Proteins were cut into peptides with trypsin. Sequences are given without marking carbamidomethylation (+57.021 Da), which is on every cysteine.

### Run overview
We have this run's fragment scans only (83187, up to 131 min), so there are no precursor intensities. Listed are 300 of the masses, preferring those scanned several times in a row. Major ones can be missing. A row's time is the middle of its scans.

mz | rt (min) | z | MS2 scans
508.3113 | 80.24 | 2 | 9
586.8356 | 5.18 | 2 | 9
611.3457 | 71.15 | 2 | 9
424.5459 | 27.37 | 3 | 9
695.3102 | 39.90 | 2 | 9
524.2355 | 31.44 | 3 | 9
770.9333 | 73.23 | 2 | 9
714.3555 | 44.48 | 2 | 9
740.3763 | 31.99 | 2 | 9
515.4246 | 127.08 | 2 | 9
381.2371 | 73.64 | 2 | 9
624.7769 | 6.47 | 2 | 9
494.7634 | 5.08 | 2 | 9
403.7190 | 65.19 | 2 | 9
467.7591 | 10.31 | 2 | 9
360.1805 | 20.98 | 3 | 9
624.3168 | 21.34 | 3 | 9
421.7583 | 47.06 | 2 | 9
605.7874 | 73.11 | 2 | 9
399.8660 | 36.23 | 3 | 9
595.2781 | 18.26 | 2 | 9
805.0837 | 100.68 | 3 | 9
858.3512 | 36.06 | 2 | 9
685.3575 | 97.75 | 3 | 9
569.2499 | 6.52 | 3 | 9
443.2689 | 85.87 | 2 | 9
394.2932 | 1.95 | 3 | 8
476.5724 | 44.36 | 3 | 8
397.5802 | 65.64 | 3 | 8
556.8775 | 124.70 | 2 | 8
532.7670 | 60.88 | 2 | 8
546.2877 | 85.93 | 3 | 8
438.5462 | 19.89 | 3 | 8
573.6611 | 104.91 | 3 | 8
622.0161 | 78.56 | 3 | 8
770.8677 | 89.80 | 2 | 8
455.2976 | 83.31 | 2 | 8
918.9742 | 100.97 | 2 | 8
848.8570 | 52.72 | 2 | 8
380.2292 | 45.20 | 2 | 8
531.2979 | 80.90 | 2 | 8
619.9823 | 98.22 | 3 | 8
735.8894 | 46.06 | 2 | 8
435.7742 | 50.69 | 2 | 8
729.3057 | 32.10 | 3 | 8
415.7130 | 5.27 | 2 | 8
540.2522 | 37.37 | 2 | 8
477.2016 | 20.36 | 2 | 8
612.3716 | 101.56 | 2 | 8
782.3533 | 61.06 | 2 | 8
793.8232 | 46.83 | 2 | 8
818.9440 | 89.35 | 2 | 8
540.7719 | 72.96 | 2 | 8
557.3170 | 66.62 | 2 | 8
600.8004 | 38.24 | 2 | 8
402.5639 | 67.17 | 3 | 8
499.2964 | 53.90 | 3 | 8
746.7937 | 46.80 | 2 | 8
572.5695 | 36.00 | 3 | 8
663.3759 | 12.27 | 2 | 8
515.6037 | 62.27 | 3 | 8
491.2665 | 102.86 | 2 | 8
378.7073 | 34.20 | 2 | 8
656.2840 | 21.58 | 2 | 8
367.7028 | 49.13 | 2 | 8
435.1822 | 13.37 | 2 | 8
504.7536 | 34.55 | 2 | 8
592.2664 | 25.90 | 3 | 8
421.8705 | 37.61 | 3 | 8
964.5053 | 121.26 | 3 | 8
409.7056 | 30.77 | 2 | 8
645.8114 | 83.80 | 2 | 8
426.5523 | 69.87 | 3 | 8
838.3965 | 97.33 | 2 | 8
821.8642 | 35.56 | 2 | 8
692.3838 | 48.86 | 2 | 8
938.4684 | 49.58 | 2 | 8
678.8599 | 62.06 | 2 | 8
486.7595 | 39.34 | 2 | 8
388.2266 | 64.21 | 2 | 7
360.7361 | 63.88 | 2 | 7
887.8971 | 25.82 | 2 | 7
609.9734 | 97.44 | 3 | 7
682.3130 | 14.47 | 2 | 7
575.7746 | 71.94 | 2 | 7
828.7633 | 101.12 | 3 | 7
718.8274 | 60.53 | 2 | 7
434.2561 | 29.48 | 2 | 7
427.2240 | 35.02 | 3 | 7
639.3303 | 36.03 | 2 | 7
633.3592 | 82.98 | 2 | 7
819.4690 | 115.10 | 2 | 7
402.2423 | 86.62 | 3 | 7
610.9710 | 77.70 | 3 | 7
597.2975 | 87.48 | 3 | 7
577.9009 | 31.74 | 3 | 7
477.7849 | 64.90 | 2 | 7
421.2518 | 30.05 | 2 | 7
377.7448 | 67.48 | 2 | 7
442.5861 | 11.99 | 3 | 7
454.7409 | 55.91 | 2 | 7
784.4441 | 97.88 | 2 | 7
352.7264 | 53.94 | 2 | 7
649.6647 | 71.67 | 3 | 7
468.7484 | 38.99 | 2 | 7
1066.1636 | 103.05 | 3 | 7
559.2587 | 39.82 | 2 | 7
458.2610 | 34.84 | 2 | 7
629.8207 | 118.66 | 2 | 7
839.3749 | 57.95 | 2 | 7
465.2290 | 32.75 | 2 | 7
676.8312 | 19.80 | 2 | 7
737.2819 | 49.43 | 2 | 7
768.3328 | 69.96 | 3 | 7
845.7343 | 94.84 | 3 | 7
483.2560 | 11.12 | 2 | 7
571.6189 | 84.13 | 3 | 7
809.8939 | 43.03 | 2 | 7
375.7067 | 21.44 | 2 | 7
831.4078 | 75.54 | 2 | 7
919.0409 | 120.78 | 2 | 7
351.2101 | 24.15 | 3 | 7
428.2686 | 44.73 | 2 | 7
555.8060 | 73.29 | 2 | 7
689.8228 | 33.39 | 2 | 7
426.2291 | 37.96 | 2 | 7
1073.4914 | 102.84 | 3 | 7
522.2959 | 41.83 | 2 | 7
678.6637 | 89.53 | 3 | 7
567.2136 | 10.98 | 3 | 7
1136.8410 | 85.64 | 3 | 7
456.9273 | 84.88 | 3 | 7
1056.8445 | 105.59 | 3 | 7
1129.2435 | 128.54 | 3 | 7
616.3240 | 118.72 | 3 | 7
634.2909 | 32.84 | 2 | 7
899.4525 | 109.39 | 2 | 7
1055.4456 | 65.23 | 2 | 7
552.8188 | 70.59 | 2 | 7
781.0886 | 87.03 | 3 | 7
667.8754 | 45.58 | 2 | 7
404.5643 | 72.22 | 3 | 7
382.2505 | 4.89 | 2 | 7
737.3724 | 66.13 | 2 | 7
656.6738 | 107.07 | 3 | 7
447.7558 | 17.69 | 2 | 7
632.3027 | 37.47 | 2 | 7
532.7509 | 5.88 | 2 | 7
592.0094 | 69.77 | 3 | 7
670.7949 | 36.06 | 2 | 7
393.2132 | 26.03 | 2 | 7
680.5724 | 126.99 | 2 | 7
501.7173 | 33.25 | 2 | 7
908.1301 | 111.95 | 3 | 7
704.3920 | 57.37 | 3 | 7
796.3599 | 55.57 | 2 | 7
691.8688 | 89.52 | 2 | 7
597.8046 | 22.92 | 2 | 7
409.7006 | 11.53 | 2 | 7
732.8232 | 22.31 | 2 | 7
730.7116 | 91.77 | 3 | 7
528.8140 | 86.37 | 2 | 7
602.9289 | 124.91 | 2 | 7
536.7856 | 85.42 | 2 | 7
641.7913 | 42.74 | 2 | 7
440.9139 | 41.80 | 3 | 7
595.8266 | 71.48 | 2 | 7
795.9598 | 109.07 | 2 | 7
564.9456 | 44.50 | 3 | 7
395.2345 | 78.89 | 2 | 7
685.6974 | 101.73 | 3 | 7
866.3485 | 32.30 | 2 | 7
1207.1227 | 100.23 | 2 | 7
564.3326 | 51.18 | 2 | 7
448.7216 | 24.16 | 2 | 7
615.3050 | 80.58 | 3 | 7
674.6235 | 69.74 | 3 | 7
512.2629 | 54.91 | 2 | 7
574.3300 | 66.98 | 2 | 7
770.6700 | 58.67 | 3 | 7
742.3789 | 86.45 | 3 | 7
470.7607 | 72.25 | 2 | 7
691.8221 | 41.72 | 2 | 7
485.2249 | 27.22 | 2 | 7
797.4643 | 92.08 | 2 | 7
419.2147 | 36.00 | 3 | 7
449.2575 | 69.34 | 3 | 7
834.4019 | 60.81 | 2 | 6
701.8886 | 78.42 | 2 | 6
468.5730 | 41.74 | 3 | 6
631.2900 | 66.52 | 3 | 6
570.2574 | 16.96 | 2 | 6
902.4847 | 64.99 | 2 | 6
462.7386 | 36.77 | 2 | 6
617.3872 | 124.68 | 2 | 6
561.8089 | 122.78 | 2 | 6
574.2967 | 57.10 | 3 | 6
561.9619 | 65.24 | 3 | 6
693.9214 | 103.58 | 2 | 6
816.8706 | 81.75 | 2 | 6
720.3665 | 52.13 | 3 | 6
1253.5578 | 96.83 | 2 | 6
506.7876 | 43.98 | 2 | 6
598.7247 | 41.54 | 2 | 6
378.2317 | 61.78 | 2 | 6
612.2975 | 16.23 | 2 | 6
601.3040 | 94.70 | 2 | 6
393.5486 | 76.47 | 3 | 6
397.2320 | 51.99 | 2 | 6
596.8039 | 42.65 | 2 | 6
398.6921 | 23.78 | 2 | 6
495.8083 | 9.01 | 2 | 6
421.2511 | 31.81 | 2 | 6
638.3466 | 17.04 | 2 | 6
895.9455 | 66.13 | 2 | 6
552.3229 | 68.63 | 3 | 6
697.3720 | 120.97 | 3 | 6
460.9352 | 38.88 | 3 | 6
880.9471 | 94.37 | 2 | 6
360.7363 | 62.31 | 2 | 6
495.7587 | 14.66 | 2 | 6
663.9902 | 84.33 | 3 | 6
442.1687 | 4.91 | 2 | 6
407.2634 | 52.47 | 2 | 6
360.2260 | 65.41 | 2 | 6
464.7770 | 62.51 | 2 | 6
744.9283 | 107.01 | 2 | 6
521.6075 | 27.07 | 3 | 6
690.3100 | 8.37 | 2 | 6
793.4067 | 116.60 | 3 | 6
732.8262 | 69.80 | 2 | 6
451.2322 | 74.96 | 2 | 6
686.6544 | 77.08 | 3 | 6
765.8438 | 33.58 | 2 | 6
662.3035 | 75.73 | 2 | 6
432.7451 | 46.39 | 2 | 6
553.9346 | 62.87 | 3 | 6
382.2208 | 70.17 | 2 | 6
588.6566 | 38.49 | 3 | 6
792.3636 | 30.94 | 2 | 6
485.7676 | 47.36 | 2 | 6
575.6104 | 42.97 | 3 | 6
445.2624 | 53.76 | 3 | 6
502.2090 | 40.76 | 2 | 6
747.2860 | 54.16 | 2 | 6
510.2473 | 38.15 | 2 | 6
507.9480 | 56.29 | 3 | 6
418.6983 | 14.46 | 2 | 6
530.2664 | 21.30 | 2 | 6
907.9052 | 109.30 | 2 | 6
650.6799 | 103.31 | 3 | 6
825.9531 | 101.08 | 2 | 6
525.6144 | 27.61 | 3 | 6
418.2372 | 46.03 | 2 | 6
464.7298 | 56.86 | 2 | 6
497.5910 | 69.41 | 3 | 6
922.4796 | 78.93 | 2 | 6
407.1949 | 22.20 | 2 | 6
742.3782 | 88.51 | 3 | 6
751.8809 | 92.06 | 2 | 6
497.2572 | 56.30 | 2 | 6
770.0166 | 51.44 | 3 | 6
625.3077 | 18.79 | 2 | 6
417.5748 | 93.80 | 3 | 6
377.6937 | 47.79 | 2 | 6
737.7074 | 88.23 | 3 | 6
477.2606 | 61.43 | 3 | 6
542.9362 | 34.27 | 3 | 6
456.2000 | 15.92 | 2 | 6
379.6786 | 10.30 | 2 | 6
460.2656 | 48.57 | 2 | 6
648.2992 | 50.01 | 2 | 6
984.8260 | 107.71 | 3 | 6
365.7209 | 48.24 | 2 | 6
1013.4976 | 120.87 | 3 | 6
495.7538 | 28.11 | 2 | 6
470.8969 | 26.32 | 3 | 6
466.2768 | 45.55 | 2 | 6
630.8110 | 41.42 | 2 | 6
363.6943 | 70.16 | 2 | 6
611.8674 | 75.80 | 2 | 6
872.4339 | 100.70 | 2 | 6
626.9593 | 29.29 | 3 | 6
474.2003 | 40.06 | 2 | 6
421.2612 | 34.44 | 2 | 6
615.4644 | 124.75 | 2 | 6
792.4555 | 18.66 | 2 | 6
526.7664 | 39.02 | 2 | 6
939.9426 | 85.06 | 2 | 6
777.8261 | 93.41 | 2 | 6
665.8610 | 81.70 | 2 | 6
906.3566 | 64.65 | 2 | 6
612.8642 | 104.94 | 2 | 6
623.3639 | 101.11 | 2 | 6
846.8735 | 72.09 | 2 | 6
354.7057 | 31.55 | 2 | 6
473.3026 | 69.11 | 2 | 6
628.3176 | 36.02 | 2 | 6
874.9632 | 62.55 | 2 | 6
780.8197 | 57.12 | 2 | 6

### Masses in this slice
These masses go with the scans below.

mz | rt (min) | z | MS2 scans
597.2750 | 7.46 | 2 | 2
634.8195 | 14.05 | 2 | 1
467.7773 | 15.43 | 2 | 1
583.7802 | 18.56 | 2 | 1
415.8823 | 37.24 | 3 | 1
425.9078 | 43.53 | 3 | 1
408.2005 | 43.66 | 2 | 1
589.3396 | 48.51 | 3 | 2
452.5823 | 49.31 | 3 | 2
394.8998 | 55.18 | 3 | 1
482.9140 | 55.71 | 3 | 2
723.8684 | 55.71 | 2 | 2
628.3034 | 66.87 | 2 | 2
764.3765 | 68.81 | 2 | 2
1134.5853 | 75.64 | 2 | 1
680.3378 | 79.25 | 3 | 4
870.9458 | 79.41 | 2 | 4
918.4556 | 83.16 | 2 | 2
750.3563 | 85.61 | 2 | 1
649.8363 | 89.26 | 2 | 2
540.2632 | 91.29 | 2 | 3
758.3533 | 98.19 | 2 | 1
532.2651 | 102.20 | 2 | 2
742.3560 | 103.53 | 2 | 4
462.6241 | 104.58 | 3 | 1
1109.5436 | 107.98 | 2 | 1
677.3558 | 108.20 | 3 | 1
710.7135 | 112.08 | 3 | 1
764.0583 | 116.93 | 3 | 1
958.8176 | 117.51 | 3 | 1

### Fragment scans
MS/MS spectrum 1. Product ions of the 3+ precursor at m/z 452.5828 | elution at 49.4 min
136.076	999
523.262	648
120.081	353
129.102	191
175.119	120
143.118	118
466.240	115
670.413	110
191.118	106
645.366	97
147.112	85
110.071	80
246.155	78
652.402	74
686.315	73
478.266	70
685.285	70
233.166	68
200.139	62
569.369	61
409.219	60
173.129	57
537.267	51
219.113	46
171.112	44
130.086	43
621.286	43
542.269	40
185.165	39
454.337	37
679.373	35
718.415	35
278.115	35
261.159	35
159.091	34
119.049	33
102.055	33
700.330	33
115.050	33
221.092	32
Fragment annotation: int(GG) (115.050) | imm Y (136.076) | y1 (175.119) | int(YG) (221.092) | y2 (246.155) | int(YGG) (278.115) | y3 (409.219) | b4 (454.337) | y4 (466.240) | y5 (523.262) | b5 (569.369) | b6-H2O (652.402) | b6 (670.413)
Ranked matches:
1. KIIVDTYGGYAR, probability 0.99

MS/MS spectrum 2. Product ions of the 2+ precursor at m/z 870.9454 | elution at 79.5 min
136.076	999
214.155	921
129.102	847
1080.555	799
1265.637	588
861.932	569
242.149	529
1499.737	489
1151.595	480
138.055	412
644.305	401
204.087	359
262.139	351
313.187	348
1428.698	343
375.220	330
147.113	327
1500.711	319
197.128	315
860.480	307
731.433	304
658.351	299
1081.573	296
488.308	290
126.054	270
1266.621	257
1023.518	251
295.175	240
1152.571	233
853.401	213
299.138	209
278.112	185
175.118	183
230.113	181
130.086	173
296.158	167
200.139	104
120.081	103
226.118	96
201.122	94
Fragment annotation: y1-H2O (129.102) | y1-NH3 (130.086) | imm Y (136.076) | y1 (147.113) | a2 (214.155) | b2 (242.149) | y2 (262.139) | int(YN) (278.112) | b3-H2O (295.175) | b3-NH3 (296.158) | b3 (313.187) | y3 (375.220) | y4 (488.308) | b6-NH3 (644.305) | y7 (731.433) | y8 (860.480) | parent-H2O^2+ (861.932) | y10 (1080.555) | y11 (1151.595) | y12 (1265.637) | y13 (1428.698) | y14 (1499.737)
Ranked matches:
1. QIAYNAGYEGSVIIDK, probability 0.99

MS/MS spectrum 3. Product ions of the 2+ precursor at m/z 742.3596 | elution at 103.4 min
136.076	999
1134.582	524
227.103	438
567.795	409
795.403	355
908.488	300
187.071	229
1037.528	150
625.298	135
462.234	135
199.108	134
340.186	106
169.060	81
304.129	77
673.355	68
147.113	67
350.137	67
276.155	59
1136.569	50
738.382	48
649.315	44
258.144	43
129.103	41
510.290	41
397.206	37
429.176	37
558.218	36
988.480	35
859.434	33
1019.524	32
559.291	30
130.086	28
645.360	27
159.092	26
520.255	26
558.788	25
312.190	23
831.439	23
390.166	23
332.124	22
Fragment annotation: y1-H2O (129.103) | y1-NH3 (130.086) | imm Y (136.076) | y1 (147.113) | imm W (159.092) | b2-H2O (169.060) | b2 (187.071) | int(PE-CO) (199.108) | int(PE) (227.103) | y2-H2O (258.144) | y2 (276.155) | b3-H2O (332.124) | int(PEI) (340.186) | b3 (350.137) | int(YPE) (390.166) | int(PEIG) (397.206) | b4-H2O (429.176) | y3 (462.234) | int(PEIGL) (510.290) | int(GLYW) (520.255) | b5-H2O (558.218) | y9-H2O^2+ (558.788) | y9-H2O^2+ iso1 (559.291) | y9^2+ (567.795) | y4 (625.298) | int(PEIGLY) (673.355) | y5 (738.382) | y6 (795.403) | y7 (908.488) | y8-H2O (1019.524) | y8 (1037.528) | y9 (1134.582)
Ranked matches:
1. EGYPEIGLYWEK, probability 0.99

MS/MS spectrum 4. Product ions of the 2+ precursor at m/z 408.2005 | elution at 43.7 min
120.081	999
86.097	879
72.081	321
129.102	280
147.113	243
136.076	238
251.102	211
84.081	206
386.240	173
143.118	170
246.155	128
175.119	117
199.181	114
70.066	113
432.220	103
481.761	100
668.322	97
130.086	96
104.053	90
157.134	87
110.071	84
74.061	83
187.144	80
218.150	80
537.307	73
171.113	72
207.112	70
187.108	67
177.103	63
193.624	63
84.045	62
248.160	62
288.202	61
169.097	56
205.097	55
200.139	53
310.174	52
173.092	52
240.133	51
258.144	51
Fragment annotation: imm T (74.061) | imm K-NH3 (84.081) | imm F (120.081) | y1-H2O (129.102) | y1-NH3 (130.086) | y1 (147.113) | a2 (177.103) | b2 (205.097) | y4-NH3^2+ (240.133) | y2 (248.160) | y6 (668.322)
Ranked matches:
1. FGDFTTK, probability 0.95

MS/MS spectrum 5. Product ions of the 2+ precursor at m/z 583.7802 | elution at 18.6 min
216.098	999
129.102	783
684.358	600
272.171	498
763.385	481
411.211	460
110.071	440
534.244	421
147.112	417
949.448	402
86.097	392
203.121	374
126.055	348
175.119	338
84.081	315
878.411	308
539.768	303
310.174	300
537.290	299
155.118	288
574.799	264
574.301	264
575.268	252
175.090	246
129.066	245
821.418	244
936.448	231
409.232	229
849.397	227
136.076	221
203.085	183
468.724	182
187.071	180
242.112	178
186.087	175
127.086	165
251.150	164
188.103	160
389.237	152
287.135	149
Fragment annotation: imm H (110.071) | y1 (175.119) | a2 (203.121) | y2 (272.171) | y3 (409.232) | y6^2+ (411.211) | y7^2+ (468.724) | y8^2+ (534.244) | y4 (537.290) | parent-NH3^2+ (575.268) | y5 (684.358) | y6 (821.418) | y7 (936.448)
Ranked matches:
1. VMDHFQHPR, probability 0.99

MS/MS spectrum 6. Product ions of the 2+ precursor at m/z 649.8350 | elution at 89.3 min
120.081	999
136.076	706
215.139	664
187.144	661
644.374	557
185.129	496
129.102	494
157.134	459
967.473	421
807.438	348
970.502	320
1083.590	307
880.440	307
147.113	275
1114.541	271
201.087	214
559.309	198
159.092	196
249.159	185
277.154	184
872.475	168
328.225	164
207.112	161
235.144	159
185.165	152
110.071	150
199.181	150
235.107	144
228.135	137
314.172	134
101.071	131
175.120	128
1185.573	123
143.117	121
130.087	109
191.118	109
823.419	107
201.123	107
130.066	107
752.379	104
Fragment annotation: imm F (120.081) | y1-H2O (129.102) | y1-NH3 (130.087) | y1 (147.113) | a2 (157.134) | b2 (185.129) | y6 (752.379) | y7 (823.419) | y8 (880.440) | y9 (967.473) | y10 (1114.541) | y11 (1185.573)
Ranked matches:
1. IAFSGATDFIEK, probability 0.99
Another precursor seems to contribute: TILYYPLTTGR (2+, m/z 649.36): y1 (175.120) | b2 (215.139) | b3 (328.225) | y6 (644.374) | y7 (807.438) | y8 (970.502) | y9 (1083.590)

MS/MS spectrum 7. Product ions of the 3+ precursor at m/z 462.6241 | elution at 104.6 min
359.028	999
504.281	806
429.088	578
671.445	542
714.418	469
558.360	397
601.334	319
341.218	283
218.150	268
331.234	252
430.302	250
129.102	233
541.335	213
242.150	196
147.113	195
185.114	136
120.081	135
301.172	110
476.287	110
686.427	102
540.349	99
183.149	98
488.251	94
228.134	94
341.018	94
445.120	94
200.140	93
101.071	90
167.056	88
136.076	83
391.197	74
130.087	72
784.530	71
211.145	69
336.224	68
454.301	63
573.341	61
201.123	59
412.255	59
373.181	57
Fragment annotation: imm Q (101.071) | imm F (120.081) | y1-H2O (129.102) | y1-NH3 (130.087) | y1 (147.113) | int(IP-CO) (183.149) | y2-H2O (200.140) | y2-NH3 (201.123) | int(IP) (211.145) | y2 (218.150) | int(QV) (228.134) | int(IQ) (242.150) | b5^2+ (301.172) | y3 (331.234) | y6^2+ (336.224) | int(IQV) (341.218) | b3 (391.197) | int(QVIA) (412.255) | y4 (430.302) | int(IIQV) (454.301) | a4 (476.287) | b4 (504.281) | y5-NH3 (541.335) | y5 (558.360) | a5 (573.341) | b5 (601.334) | y6 (671.445) | a6 (686.427) | b6 (714.418) | y7 (784.530)
Ranked matches:
1. KFDIPIIQVIAK at M+1, probability 0.99

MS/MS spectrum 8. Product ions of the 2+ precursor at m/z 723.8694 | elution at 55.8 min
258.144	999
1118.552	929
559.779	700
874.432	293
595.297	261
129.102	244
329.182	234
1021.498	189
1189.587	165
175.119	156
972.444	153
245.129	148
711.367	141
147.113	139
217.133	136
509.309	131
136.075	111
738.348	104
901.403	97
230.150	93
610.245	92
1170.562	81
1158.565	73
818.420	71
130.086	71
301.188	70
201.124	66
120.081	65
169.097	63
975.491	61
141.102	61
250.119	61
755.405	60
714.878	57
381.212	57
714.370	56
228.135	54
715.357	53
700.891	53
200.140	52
Fragment annotation: imm F (120.081) | y1-H2O (129.102) | y1-NH3 (130.086) | imm Y (136.075) | int(AP-CO) (141.102) | y1 (147.113) | int(AP) (169.097) | y2-H2O (200.140) | y2-NH3 (201.124) | int(PF-CO) (217.133) | a3 (230.150) | int(PF) (245.129) | b3 (258.144) | a4 (301.188) | b4 (329.182) | y3 (381.212) | y4 (509.309) | y9^2+ (559.779) | y10^2+ (595.297) | y6 (711.367) | parent-NH3^2+ (715.357) | int(PFYSDK) (738.348) | y7 (874.432) | y8 (1021.498) | y9 (1118.552) | y10 (1189.587)
Ranked matches:
1. SGIAPFYSDKYAK, probability 0.99

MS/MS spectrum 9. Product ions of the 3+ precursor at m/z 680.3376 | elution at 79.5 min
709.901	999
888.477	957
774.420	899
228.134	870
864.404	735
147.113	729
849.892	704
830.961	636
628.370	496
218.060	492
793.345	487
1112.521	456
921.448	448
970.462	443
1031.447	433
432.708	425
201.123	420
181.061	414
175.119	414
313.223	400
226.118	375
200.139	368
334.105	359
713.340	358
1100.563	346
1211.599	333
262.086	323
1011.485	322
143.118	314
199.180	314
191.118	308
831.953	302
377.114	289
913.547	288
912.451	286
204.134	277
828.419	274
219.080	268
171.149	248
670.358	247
Fragment annotation: y1 (147.113) | y2-H2O (200.139) | y2-NH3 (201.123) | y7^2+ (432.708) | y11^2+ (670.358) | b8 (828.419) | y7 (864.404) | y17^2+ (970.462) | y8 (1011.485) | y9 (1112.521) | y10 (1211.599)
Ranked matches:
1. VGDDVDVKVTFPEEYQAK, probability 0.90

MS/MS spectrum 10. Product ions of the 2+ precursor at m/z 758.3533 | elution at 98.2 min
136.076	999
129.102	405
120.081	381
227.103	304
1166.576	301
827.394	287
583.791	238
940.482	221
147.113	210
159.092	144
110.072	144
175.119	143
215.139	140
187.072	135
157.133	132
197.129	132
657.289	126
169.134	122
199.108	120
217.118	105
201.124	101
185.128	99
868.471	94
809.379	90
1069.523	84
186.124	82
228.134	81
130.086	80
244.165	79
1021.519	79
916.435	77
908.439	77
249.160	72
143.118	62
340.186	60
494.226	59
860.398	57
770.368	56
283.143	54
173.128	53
Relative to scan 3, this peptide measures about 31.99 Da heavier. Recurring here: scan 3's b2 and y1. Shifted by that mass: that scan's y3 to 494.226, y4 to 657.289, y5 to 770.368, y6 to 827.394, y7 to 940.482.
Fragment annotation: y1-H2O (129.102) | y1-NH3 (130.086) | imm Y (136.076) | y1 (147.113) | imm W (159.092) | b2 (187.072) | int(PE-CO) (199.108) | int(PE) (227.103) | int(PEI) (340.186) | y3 (494.226) | y9^2+ (583.791) | y4 (657.289) | y5 (770.368) | y6-H2O (809.379) | y6 (827.394) | y7 (940.482) | y8 (1069.523) | y9 (1166.576)
Ranked matches:
1. EGYPEIGLYW[+31.9898]EK, probability 0.90

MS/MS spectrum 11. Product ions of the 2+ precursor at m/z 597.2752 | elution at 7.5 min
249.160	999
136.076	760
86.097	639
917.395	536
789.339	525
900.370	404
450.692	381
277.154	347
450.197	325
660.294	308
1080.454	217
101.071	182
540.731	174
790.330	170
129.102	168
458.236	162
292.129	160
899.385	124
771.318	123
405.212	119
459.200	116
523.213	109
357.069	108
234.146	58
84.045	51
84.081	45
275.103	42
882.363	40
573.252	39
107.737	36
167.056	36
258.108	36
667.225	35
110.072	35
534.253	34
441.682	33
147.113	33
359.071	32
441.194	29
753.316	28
Fragment annotation: imm K-NH3 (84.081) | imm L/I (86.097) | imm H (110.072) | y1-H2O (129.102) | imm Y (136.076) | y1 (147.113) | a2 (249.160) | b2 (277.154) | b6-H2O^2+ (441.682) | b6^2+ (450.692) | y6^2+ (459.200) | y7^2+ (540.731) | b6-H2O (882.363) | b6 (900.370) | y6 (917.395) | y7 (1080.454)
Ranked matches:
1. IYHYCYFK, probability 0.25
2. other, probability 0.75

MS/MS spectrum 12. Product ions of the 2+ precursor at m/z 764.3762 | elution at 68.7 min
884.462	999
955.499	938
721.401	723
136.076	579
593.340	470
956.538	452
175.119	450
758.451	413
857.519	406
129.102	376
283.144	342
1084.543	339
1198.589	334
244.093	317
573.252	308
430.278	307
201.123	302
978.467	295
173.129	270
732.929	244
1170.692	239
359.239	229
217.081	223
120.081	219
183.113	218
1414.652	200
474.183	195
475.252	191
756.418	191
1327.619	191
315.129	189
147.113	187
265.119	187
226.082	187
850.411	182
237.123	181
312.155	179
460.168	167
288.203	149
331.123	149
Fragment annotation: imm Y (136.076) | a2 (173.129) | y1 (175.119) | b2-H2O (183.113) | b2 (201.123) | int(SE) (217.081) | int(EN-H2O) (226.082) | int(EN) (244.093) | y2 (288.203) | b3-H2O (312.155) | int(NEA) (315.129) | int(SEN) (331.123) | y3 (359.239) | y4 (430.278) | int(SENE) (460.168) | b5 (573.252) | y5 (593.340) | y6 (721.401) | y7 (884.462) | y8 (955.499) | y9 (1084.543) | y10 (1198.589) | y11 (1327.619) | y12 (1414.652)
Ranked matches:
1. ISENEAYQYAAIR, probability 0.99

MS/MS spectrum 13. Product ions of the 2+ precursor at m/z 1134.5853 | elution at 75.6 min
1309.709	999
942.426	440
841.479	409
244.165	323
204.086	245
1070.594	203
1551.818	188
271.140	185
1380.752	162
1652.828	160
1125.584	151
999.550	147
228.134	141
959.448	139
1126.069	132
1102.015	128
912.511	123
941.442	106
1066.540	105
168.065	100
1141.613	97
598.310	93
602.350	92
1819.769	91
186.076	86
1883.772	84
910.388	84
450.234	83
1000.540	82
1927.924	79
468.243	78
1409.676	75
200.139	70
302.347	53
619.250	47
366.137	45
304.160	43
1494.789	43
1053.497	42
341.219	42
Fragment annotation: a2 (200.139) | b2 (228.134) | y2 (244.165) | b3 (341.219) | b5-NH3 (468.243) | b6-H2O (598.310) | y6 (602.350) | y9 (841.479) | y10 (912.511) | b10-H2O (941.442) | b10-NH3 (942.426) | b10 (959.448) | y11 (999.550) | y12 (1070.594) | parent-H2O^2+ (1125.584) | parent-NH3^2+ (1126.069) | y13 (1141.613) | y15 (1309.709) | y16 (1380.752) | b16-H2O (1409.676) | y17 (1494.789) | y18 (1551.818) | y19 (1652.828) | y22 (1927.924)
Ranked matches:
1. QVLSGMTGNAPAAASAPAASTGIPK, probability 0.99

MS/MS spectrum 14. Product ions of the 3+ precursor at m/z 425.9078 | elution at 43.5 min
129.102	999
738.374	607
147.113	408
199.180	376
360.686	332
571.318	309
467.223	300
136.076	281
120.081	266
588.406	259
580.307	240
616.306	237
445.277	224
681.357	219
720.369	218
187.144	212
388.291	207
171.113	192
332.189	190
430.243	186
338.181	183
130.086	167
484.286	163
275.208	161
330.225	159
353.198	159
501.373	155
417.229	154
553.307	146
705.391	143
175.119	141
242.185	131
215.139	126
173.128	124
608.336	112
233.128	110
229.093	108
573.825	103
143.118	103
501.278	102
Fragment annotation: b2-NH3^2+ (120.081) | y1-H2O (129.102) | y1-NH3 (130.086) | imm Y (136.076) | y1 (147.113) | y3 (332.189) | y6^2+ (353.198) | y4 (445.277) | b4 (484.286) | b9^2+ (501.278) | b5-H2O (553.307) | b5 (571.318) | y10-NH3^2+ (580.307) | y5 (608.336) | y6 (705.391)
Ranked matches:
1. VRDLSPYIGQK, probability 0.99
Another precursor seems to contribute: KGPFADASLLKK (3+, m/z 425.59): y2 (275.208) | y3 (388.291) | b4 (430.243) | y4 (501.373) | y5 (588.406) | b6 (616.306)

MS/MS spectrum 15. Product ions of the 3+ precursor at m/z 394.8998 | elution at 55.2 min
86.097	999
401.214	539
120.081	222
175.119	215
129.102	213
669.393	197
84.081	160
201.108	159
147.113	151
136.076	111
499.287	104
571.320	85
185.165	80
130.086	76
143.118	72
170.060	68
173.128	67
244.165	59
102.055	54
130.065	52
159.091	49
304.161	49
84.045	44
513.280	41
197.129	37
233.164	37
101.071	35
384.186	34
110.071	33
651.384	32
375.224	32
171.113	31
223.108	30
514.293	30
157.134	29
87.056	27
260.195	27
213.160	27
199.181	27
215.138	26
Fragment annotation: imm E-H2O (84.045) | imm K-NH3 (84.081) | imm L/I (86.097) | imm E (102.055) | b3-H2O^2+ (120.081) | int(GL-CO) (143.118) | int(GL) (171.113) | y1 (175.119) | y3^2+ (201.108) | y2 (304.161) | y3-NH3 (384.186) | y3 (401.214) | b5 (499.287) | y4 (514.293) | y5 (571.320) | b7-H2O (651.384) | b7 (669.393)
Ranked matches:
1. KAGLELGIPER, probability 0.99

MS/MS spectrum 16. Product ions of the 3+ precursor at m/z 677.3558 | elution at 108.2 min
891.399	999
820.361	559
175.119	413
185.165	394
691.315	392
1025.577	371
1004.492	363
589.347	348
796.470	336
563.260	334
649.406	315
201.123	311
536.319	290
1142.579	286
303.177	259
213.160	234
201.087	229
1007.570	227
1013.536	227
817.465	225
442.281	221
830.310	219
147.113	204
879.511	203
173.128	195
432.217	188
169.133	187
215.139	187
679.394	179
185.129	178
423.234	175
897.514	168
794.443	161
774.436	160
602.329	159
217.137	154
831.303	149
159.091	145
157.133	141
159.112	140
Fragment annotation: int(IA-CO) (157.133) | a2 (159.112) | y1 (175.119) | int(IA) (185.129) | int(AE) (201.087) | y2 (303.177) | b4 (423.234) | y3 (432.217) | b5 (536.319) | y4 (563.260) | b6 (649.406) | y5 (691.315) | b7 (796.470) | y6 (820.361) | b8-H2O (879.511) | y7 (891.399) | b8 (897.514) | y8 (1004.492) | b9-H2O (1007.570) | b9 (1025.577)
Ranked matches:
1. SVVHILFTQIAEQMEQR at M+1, probability 0.99

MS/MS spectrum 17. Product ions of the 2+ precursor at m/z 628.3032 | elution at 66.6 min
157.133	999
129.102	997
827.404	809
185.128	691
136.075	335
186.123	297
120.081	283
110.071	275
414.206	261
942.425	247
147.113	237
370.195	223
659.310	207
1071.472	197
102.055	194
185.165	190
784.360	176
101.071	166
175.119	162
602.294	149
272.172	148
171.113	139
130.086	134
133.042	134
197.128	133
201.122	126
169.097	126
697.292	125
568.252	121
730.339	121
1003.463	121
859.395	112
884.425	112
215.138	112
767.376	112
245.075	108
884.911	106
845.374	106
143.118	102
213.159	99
Fragment annotation: imm E (102.055) | y1-H2O (129.102) | y1-NH3 (130.086) | y1 (147.113) | a2 (157.133) | int(PA) (169.097) | b2 (185.128) | int(ED) (245.075) | y8^2+ (414.206) | y5 (602.294) | y6 (659.310) | y8 (827.404) | y9 (942.425) | y10 (1071.472)
Ranked matches:
1. ALEDPAGPWGDK, probability 0.99

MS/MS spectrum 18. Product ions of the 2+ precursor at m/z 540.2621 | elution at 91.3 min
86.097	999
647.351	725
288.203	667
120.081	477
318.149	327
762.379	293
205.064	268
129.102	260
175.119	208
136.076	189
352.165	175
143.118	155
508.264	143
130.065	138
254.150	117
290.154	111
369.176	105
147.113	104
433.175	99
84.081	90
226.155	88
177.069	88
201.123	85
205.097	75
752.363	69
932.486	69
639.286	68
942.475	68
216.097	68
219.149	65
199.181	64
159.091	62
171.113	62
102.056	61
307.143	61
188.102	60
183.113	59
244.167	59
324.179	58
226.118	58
Fragment annotation: imm L/I (86.097) | imm F (120.081) | int(GI-CO) (143.118) | int(GI) (171.113) | y1 (175.119) | a2 (177.069) | b2 (205.064) | b3-CH4SO (254.150) | y2 (288.203) | a3 (290.154) | b3 (318.149) | y5^2+ (324.179) | b4-CH4SO (369.176) | b4 (433.175) | parent-CH4SO^2+ (508.264) | y5 (647.351) | y6 (762.379) | y8 (932.486)
Ranked matches:
1. M[+15.9949]GIDPFDIR, probability 0.99

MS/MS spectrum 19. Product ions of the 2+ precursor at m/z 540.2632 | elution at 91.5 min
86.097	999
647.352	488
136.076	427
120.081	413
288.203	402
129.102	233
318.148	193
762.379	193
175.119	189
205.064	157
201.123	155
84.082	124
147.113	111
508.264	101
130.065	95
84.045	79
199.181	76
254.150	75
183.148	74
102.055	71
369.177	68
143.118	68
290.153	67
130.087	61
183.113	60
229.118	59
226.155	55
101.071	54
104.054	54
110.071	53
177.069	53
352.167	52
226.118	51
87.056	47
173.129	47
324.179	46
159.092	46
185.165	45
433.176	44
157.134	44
Same precursor as scan 18 and at about the same time. Recurring here: scan 18's b2, b3, b4, y1, y2, y5, y5^2+ and y6.
Fragment annotation: imm L/I (86.097) | imm M (104.054) | imm F (120.081) | y1 (175.119) | a2 (177.069) | int(ID-CO) (201.123) | b2 (205.064) | int(ID) (229.118) | b3-CH4SO (254.150) | y2 (288.203) | a3 (290.153) | b3 (318.148) | y5^2+ (324.179) | b4-CH4SO (369.177) | b4 (433.176) | parent-CH4SO^2+ (508.264) | y5 (647.352) | y6 (762.379)
Ranked matches:
1. M[+15.9949]GIDPFDIR, probability 0.99

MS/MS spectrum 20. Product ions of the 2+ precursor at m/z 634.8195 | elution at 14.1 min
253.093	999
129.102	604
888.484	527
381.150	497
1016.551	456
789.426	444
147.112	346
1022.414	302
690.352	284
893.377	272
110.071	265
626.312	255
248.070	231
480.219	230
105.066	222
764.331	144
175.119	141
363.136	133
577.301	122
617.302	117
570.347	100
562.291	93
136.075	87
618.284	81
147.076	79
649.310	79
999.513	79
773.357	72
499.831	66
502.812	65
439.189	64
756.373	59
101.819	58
Fragment annotation: imm H (110.071) | y1 (175.119) | b2 (253.093) | b3-H2O (363.136) | b3 (381.150) | b4 (480.219) | y5 (562.291) | y10^2+ (577.301) | parent-NH3^2+ (626.312) | y6 (690.352) | y7 (789.426) | y8 (888.484) | y9-NH3 (999.513) | y9 (1016.551)
Ranked matches:
1. DHQVVQTTANR, probability 0.99

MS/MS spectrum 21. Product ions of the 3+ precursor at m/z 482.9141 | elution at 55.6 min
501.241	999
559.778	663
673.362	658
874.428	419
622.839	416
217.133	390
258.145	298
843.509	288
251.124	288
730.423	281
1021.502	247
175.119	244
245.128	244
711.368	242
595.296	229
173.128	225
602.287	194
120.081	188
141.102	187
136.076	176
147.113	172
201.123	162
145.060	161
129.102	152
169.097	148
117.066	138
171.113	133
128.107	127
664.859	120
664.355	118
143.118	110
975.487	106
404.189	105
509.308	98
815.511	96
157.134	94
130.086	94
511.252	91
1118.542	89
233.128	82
Same neutral mass as scan 8, at another charge and at about the same time. Shared peaks include scan 8's y1, y4, y6, y7, y8, y9, y9^2+ and y10^2+.
Fragment annotation: a2 (117.066) | imm F (120.081) | y1-H2O (129.102) | y1-NH3 (130.086) | imm Y (136.076) | b2 (145.060) | y1 (147.113) | y2-NH3 (201.123) | b3 (258.145) | y4 (509.308) | y8^2+ (511.252) | y9^2+ (559.778) | y10^2+ (595.296) | y6 (711.368) | y7 (874.428) | y8 (1021.502) | y9 (1118.542)
Ranked matches:
1. SGIAPFYSDKYAK, probability 0.99
Another precursor seems to contribute: VTLRPYLTPNDR (3+, m/z 482.27): y1 (175.119) | y3 (404.189) | y4 (501.241) | y5 (602.287) | b6 (730.423) | b7 (843.509) | y8 (975.487)

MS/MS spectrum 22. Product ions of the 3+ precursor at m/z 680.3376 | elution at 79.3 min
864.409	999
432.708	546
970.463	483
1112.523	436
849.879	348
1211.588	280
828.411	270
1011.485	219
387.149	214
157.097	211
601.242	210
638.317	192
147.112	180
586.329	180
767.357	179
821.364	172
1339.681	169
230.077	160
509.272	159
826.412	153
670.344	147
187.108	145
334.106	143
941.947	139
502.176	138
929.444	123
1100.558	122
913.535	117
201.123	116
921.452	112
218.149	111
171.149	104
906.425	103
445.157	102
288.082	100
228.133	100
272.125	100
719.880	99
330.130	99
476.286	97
Same precursor as scan 9 and at about the same time. The peaks in common include that scan's y1, y7, y7^2+, y8, y9, y10, y11^2+ and y17^2+.
Fragment annotation: y1 (147.112) | b2 (157.097) | y2-NH3 (201.123) | y2 (218.149) | b3 (272.125) | int(GDD) (288.082) | int(DDV) (330.130) | b4 (387.149) | y7^2+ (432.708) | int(DDVD) (445.157) | int(KVTF) (476.286) | y4 (509.272) | b6 (601.242) | y5 (638.317) | y11^2+ (670.344) | y12^2+ (719.880) | y6 (767.357) | b8 (828.411) | y7 (864.409) | y16^2+ (941.947) | y17^2+ (970.463) | y8 (1011.485) | y9 (1112.523) | y10 (1211.588) | y11 (1339.681)
Ranked matches:
1. VGDDVDVKVTFPEEYQAK, probability 0.99

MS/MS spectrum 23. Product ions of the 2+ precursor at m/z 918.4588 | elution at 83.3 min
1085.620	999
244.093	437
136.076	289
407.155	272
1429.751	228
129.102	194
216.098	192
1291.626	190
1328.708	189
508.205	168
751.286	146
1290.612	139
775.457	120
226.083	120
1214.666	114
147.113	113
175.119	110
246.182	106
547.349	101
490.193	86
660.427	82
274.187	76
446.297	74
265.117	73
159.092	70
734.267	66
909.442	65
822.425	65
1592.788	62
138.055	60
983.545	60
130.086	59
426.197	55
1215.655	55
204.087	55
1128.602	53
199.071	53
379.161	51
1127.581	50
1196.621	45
Fragment annotation: y1-H2O (129.102) | y1-NH3 (130.086) | imm Y (136.076) | y1 (147.113) | a2 (216.098) | b2-H2O (226.083) | b2 (244.093) | y2 (246.182) | int(YT) (265.117) | a3 (379.161) | b3 (407.155) | int(PNVD) (426.197) | y4 (446.297) | b4-H2O (490.193) | b4 (508.205) | y5 (547.349) | y6 (660.427) | b6-NH3 (734.267) | b6 (751.286) | y7 (775.457) | parent-H2O^2+ (909.442) | y10 (1085.620) | y11 (1214.666) | y12 (1328.708) | y13 (1429.751)
Ranked matches:
1. NEYTNEPNVDLTTVVK, probability 0.99

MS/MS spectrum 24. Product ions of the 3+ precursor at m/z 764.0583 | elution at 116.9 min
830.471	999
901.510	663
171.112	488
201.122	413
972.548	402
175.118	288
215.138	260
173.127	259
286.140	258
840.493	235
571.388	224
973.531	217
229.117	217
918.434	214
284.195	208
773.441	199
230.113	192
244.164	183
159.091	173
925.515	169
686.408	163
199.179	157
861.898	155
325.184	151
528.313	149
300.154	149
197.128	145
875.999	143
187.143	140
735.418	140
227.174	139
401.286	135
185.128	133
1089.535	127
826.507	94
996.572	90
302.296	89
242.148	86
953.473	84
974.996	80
Fragment annotation: b2 (171.112) | y1 (175.118) | int(LA) (185.128) | int(IL-CO) (199.179) | int(ID-CO) (201.122) | int(IL) (227.174) | int(ID) (229.117) | int(AVI) (284.195) | b3 (286.140) | int(ADL) (300.154) | y3 (401.286) | y5 (571.388) | y6 (686.408) | y7 (773.441) | y8 (830.471) | y9 (901.510) | y10 (972.548)
Ranked matches:
1. GIDMEVMTAAADLAAGSDAVILR, probability 0.90

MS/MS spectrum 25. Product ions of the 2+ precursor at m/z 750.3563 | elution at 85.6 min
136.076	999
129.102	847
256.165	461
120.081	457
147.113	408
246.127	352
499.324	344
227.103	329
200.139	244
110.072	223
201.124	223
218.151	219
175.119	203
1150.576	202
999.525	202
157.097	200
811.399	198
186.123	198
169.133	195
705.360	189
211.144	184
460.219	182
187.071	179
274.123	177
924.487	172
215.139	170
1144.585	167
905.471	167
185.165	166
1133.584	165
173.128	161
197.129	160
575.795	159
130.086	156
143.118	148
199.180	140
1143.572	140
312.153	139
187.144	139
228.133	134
Fragment annotation: y1-H2O (129.102) | y1-NH3 (130.086) | imm Y (136.076) | y1 (147.113) | b2 (187.071) | y3-H2O (460.219) | y9^2+ (575.795) | y6 (811.399) | y7 (924.487) | y9 (1150.576)
Ranked matches:
1. EGYPEIGLYW[+15.9949]EK, probability 0.35
2. other, probability 0.65

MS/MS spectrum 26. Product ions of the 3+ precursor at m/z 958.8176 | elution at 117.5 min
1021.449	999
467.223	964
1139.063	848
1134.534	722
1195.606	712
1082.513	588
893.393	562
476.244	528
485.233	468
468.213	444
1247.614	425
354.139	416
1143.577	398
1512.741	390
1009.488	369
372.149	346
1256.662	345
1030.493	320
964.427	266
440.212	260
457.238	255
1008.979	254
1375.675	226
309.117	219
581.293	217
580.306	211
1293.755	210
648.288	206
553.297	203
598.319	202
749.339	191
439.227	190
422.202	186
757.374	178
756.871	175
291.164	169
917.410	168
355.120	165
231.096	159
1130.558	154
Fragment annotation: y3 (291.164) | b4-H2O (354.139) | b4-NH3 (355.120) | b4 (372.149) | a5 (457.238) | b5-H2O (467.223) | y5 (476.244) | b5 (485.233) | b6-H2O (580.306) | b6-NH3 (581.293) | b6 (598.319) | y7 (648.288) | y8 (749.339) | y16^2+ (756.871) | y16^2+ iso1 (757.374) | y10 (893.393) | y11 (964.427) | y20^2+ (1008.979) | y20^2+ iso1 (1009.488) | y12 (1021.449) | y21^2+ (1082.513) | y13 (1134.534) | y22^2+ (1139.063) | y23^2+ (1195.606) | y14 (1247.614) | y15 (1375.675) | y16 (1512.741)
Ranked matches:
1. EAGNIILFFDEIHQILGAGSTGDGQGSK, probability 0.99

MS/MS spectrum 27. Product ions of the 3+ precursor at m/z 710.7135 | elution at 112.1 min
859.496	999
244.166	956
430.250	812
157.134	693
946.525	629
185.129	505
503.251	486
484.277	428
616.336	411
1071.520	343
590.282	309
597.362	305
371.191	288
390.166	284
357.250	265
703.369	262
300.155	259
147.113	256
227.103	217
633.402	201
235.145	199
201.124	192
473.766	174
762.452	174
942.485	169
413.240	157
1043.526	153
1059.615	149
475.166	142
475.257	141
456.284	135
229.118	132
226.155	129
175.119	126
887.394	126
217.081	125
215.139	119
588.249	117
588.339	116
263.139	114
Fragment annotation: y1 (147.113) | a2 (157.134) | b2 (185.129) | int(LS) (201.124) | int(IT) (215.139) | int(TD) (217.081) | y2-H2O (226.155) | int(PE) (227.103) | int(DL) (229.118) | y2 (244.166) | int(LAD) (300.155) | y3 (357.250) | b4 (371.191) | int(PEY) (390.166) | int(LADL) (413.240) | y7^2+ (430.250) | a5 (456.284) | y8^2+ (473.766) | int(TDEE) (475.166) | b5 (484.277) | int(PEYI) (503.251) | b6 (597.362) | int(PEYII) (616.336) | y5 (633.402) | y7 (859.496) | b9 (942.485) | y8 (946.525) | a10 (1043.526) | y9 (1059.615) | b10 (1071.520)
Ranked matches:
1. ALADLITDEELSPEYIIPK, probability 0.99

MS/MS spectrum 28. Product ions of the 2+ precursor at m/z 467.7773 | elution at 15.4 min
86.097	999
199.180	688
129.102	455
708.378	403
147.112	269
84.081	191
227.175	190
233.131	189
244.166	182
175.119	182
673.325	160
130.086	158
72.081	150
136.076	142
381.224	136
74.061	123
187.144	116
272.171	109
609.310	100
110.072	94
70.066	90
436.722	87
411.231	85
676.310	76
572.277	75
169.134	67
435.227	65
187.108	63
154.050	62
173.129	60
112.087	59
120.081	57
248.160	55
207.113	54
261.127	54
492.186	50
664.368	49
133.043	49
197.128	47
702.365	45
Fragment annotation: imm P (70.066) | imm V (72.081) | imm K-NH3 (84.081) | imm L/I (86.097) | imm H (110.072) | y1-H2O (129.102) | y1-NH3 (130.086) | y1 (147.112) | a2 (199.180) | b2 (227.175) | y3 (381.224) | y7^2+ (411.231) | y5 (609.310) | y6 (708.378)
Ranked matches:
1. IIVNNPHK, probability 0.98

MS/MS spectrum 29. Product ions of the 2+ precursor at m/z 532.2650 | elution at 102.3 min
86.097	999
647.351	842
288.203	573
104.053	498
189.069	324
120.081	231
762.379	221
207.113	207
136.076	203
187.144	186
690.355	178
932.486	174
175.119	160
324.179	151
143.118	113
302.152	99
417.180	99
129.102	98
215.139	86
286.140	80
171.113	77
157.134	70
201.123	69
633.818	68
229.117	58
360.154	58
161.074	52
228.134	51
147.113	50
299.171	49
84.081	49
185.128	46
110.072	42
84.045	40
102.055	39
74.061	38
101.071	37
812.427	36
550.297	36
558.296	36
Against scan 18, the neutral mass is about 15.99 Da lighter. Recurring here: scan 18's y1, y2, y5, y5^2+, y6 and y8. Shifted by that mass: scan 18's b2 to 189.069, b3 to 302.152, b4 to 417.180.
Fragment annotation: imm L/I (86.097) | imm M (104.053) | imm F (120.081) | int(GI-CO) (143.118) | a2 (161.074) | int(GI) (171.113) | y1 (175.119) | b2 (189.069) | int(ID-CO) (201.123) | int(ID) (229.117) | int(GID) (286.140) | y2 (288.203) | b3 (302.152) | y5^2+ (324.179) | int(DPF) (360.154) | b4 (417.180) | y4 (550.297) | y5 (647.351) | y6 (762.379) | y8 (932.486)
Ranked matches:
1. MGIDPFDIR, probability 0.99

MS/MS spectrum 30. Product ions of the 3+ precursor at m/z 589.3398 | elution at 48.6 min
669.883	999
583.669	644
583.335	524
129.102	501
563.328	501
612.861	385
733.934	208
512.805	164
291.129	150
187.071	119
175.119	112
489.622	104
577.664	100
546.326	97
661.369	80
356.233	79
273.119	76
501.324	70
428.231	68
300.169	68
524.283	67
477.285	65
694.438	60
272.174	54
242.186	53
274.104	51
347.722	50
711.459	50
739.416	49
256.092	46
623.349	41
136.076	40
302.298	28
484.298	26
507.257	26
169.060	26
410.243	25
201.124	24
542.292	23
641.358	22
Fragment annotation: b2-H2O (169.060) | y1 (175.119) | b2 (187.071) | int(VT) (201.124) | int(LK) (242.186) | y6-NH3^2+ (347.722) | y6^2+ (356.233) | b4-H2O (410.243) | y9^2+ (477.285) | y4-NH3 (484.298) | y14^3+ (489.622) | y4 (501.324) | y10^2+ (512.805) | b5-H2O (524.283) | b5 (542.292) | y16^3+ (546.326) | y11^2+ (563.328) | parent-H2O^3+ (583.335) | parent-NH3^3+ (583.669) | y12^2+ (612.861) | b6-H2O (623.349) | b6 (641.358) | y13-NH3^2+ (661.369) | y13^2+ (669.883) | y6-NH3 (694.438) | y6 (711.459) | y14^2+ (733.934)
Ranked matches:
1. EGLKNVTAGANPIGIRR, probability 0.99

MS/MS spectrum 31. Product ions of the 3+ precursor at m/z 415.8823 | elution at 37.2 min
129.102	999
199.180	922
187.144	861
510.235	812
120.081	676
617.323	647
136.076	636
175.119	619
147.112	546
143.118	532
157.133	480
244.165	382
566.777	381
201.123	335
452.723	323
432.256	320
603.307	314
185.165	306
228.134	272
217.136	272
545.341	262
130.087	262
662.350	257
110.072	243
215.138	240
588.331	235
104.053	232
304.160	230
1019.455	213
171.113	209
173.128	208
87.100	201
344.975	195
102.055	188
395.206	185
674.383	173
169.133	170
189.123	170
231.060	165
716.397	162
Fragment annotation: imm E (102.055) | y1 (175.119) | a2 (199.180) | y2 (304.160) | y6^2+ (395.206) | y3 (432.256) | y7^2+ (452.723) | y8^2+ (510.235) | y4 (545.341) | y9^2+ (566.777) | y5 (674.383) | y8 (1019.455)
Ranked matches:
1. IIDDDELKER, probability 0.99

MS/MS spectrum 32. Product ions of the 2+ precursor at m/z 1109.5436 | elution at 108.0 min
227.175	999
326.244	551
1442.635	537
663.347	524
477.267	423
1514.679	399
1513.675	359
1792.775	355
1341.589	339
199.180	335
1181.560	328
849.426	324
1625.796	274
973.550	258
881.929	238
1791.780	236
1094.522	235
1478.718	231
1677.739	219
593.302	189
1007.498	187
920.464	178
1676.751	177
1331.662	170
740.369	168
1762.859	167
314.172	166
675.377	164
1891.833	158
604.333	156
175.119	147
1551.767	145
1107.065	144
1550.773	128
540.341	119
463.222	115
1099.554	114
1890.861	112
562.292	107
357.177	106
Fragment annotation: y1 (175.119) | b4 (357.177) | y4 (463.222) | y5 (562.292) | b6 (593.302) | y6 (675.377) | b7 (740.369) | y16^2+ (881.929) | y10 (973.550) | y13 (1331.662) | y14 (1478.718) | y15 (1625.796) | y16 (1762.859)
Ranked matches:
1. GADLVHFFNEDGLGAIVNSSR, probability 0.99

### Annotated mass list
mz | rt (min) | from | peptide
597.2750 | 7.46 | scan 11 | IYHYCYFK (only a guess)
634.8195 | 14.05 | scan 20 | DHQVVQTTANR
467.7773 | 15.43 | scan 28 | IIVNNPHK
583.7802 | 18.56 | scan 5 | VMDHFQHPR
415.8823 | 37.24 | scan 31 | IIDDDELKER
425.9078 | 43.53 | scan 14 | VRDLSPYIGQK
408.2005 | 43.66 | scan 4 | FGDFTTK
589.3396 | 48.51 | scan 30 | EGLKNVTAGANPIGIRR
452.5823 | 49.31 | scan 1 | KIIVDTYGGYAR
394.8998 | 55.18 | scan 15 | KAGLELGIPER
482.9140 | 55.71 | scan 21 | SGIAPFYSDKYAK
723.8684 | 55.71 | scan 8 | SGIAPFYSDKYAK
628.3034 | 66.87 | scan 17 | ALEDPAGPWGDK
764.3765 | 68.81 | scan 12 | ISENEAYQYAAIR
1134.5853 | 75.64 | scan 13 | QVLSGMTGNAPAAASAPAASTGIPK
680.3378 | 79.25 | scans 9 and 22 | VGDDVDVKVTFPEEYQAK
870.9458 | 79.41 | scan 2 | QIAYNAGYEGSVIIDK
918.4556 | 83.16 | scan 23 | NEYTNEPNVDLTTVVK
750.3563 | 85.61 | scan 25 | EGYPEIGLYW[+15.9949]EK (only a guess)
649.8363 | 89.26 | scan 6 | IAFSGATDFIEK
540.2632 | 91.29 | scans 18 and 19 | M[+15.9949]GIDPFDIR
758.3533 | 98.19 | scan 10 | EGYPEIGLYW[+31.9898]EK
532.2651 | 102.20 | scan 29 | MGIDPFDIR
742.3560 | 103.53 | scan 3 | EGYPEIGLYWEK
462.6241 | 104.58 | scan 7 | KFDIPIIQVIAK at M+1
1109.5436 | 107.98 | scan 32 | GADLVHFFNEDGLGAIVNSSR
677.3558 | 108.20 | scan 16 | SVVHILFTQIAEQMEQR at M+1
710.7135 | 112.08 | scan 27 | ALADLITDEELSPEYIIPK
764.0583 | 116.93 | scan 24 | GIDMEVMTAAADLAAGSDAVILR
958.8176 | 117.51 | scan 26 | EAGNIILFFDEIHQILGAGSTGDGQGSK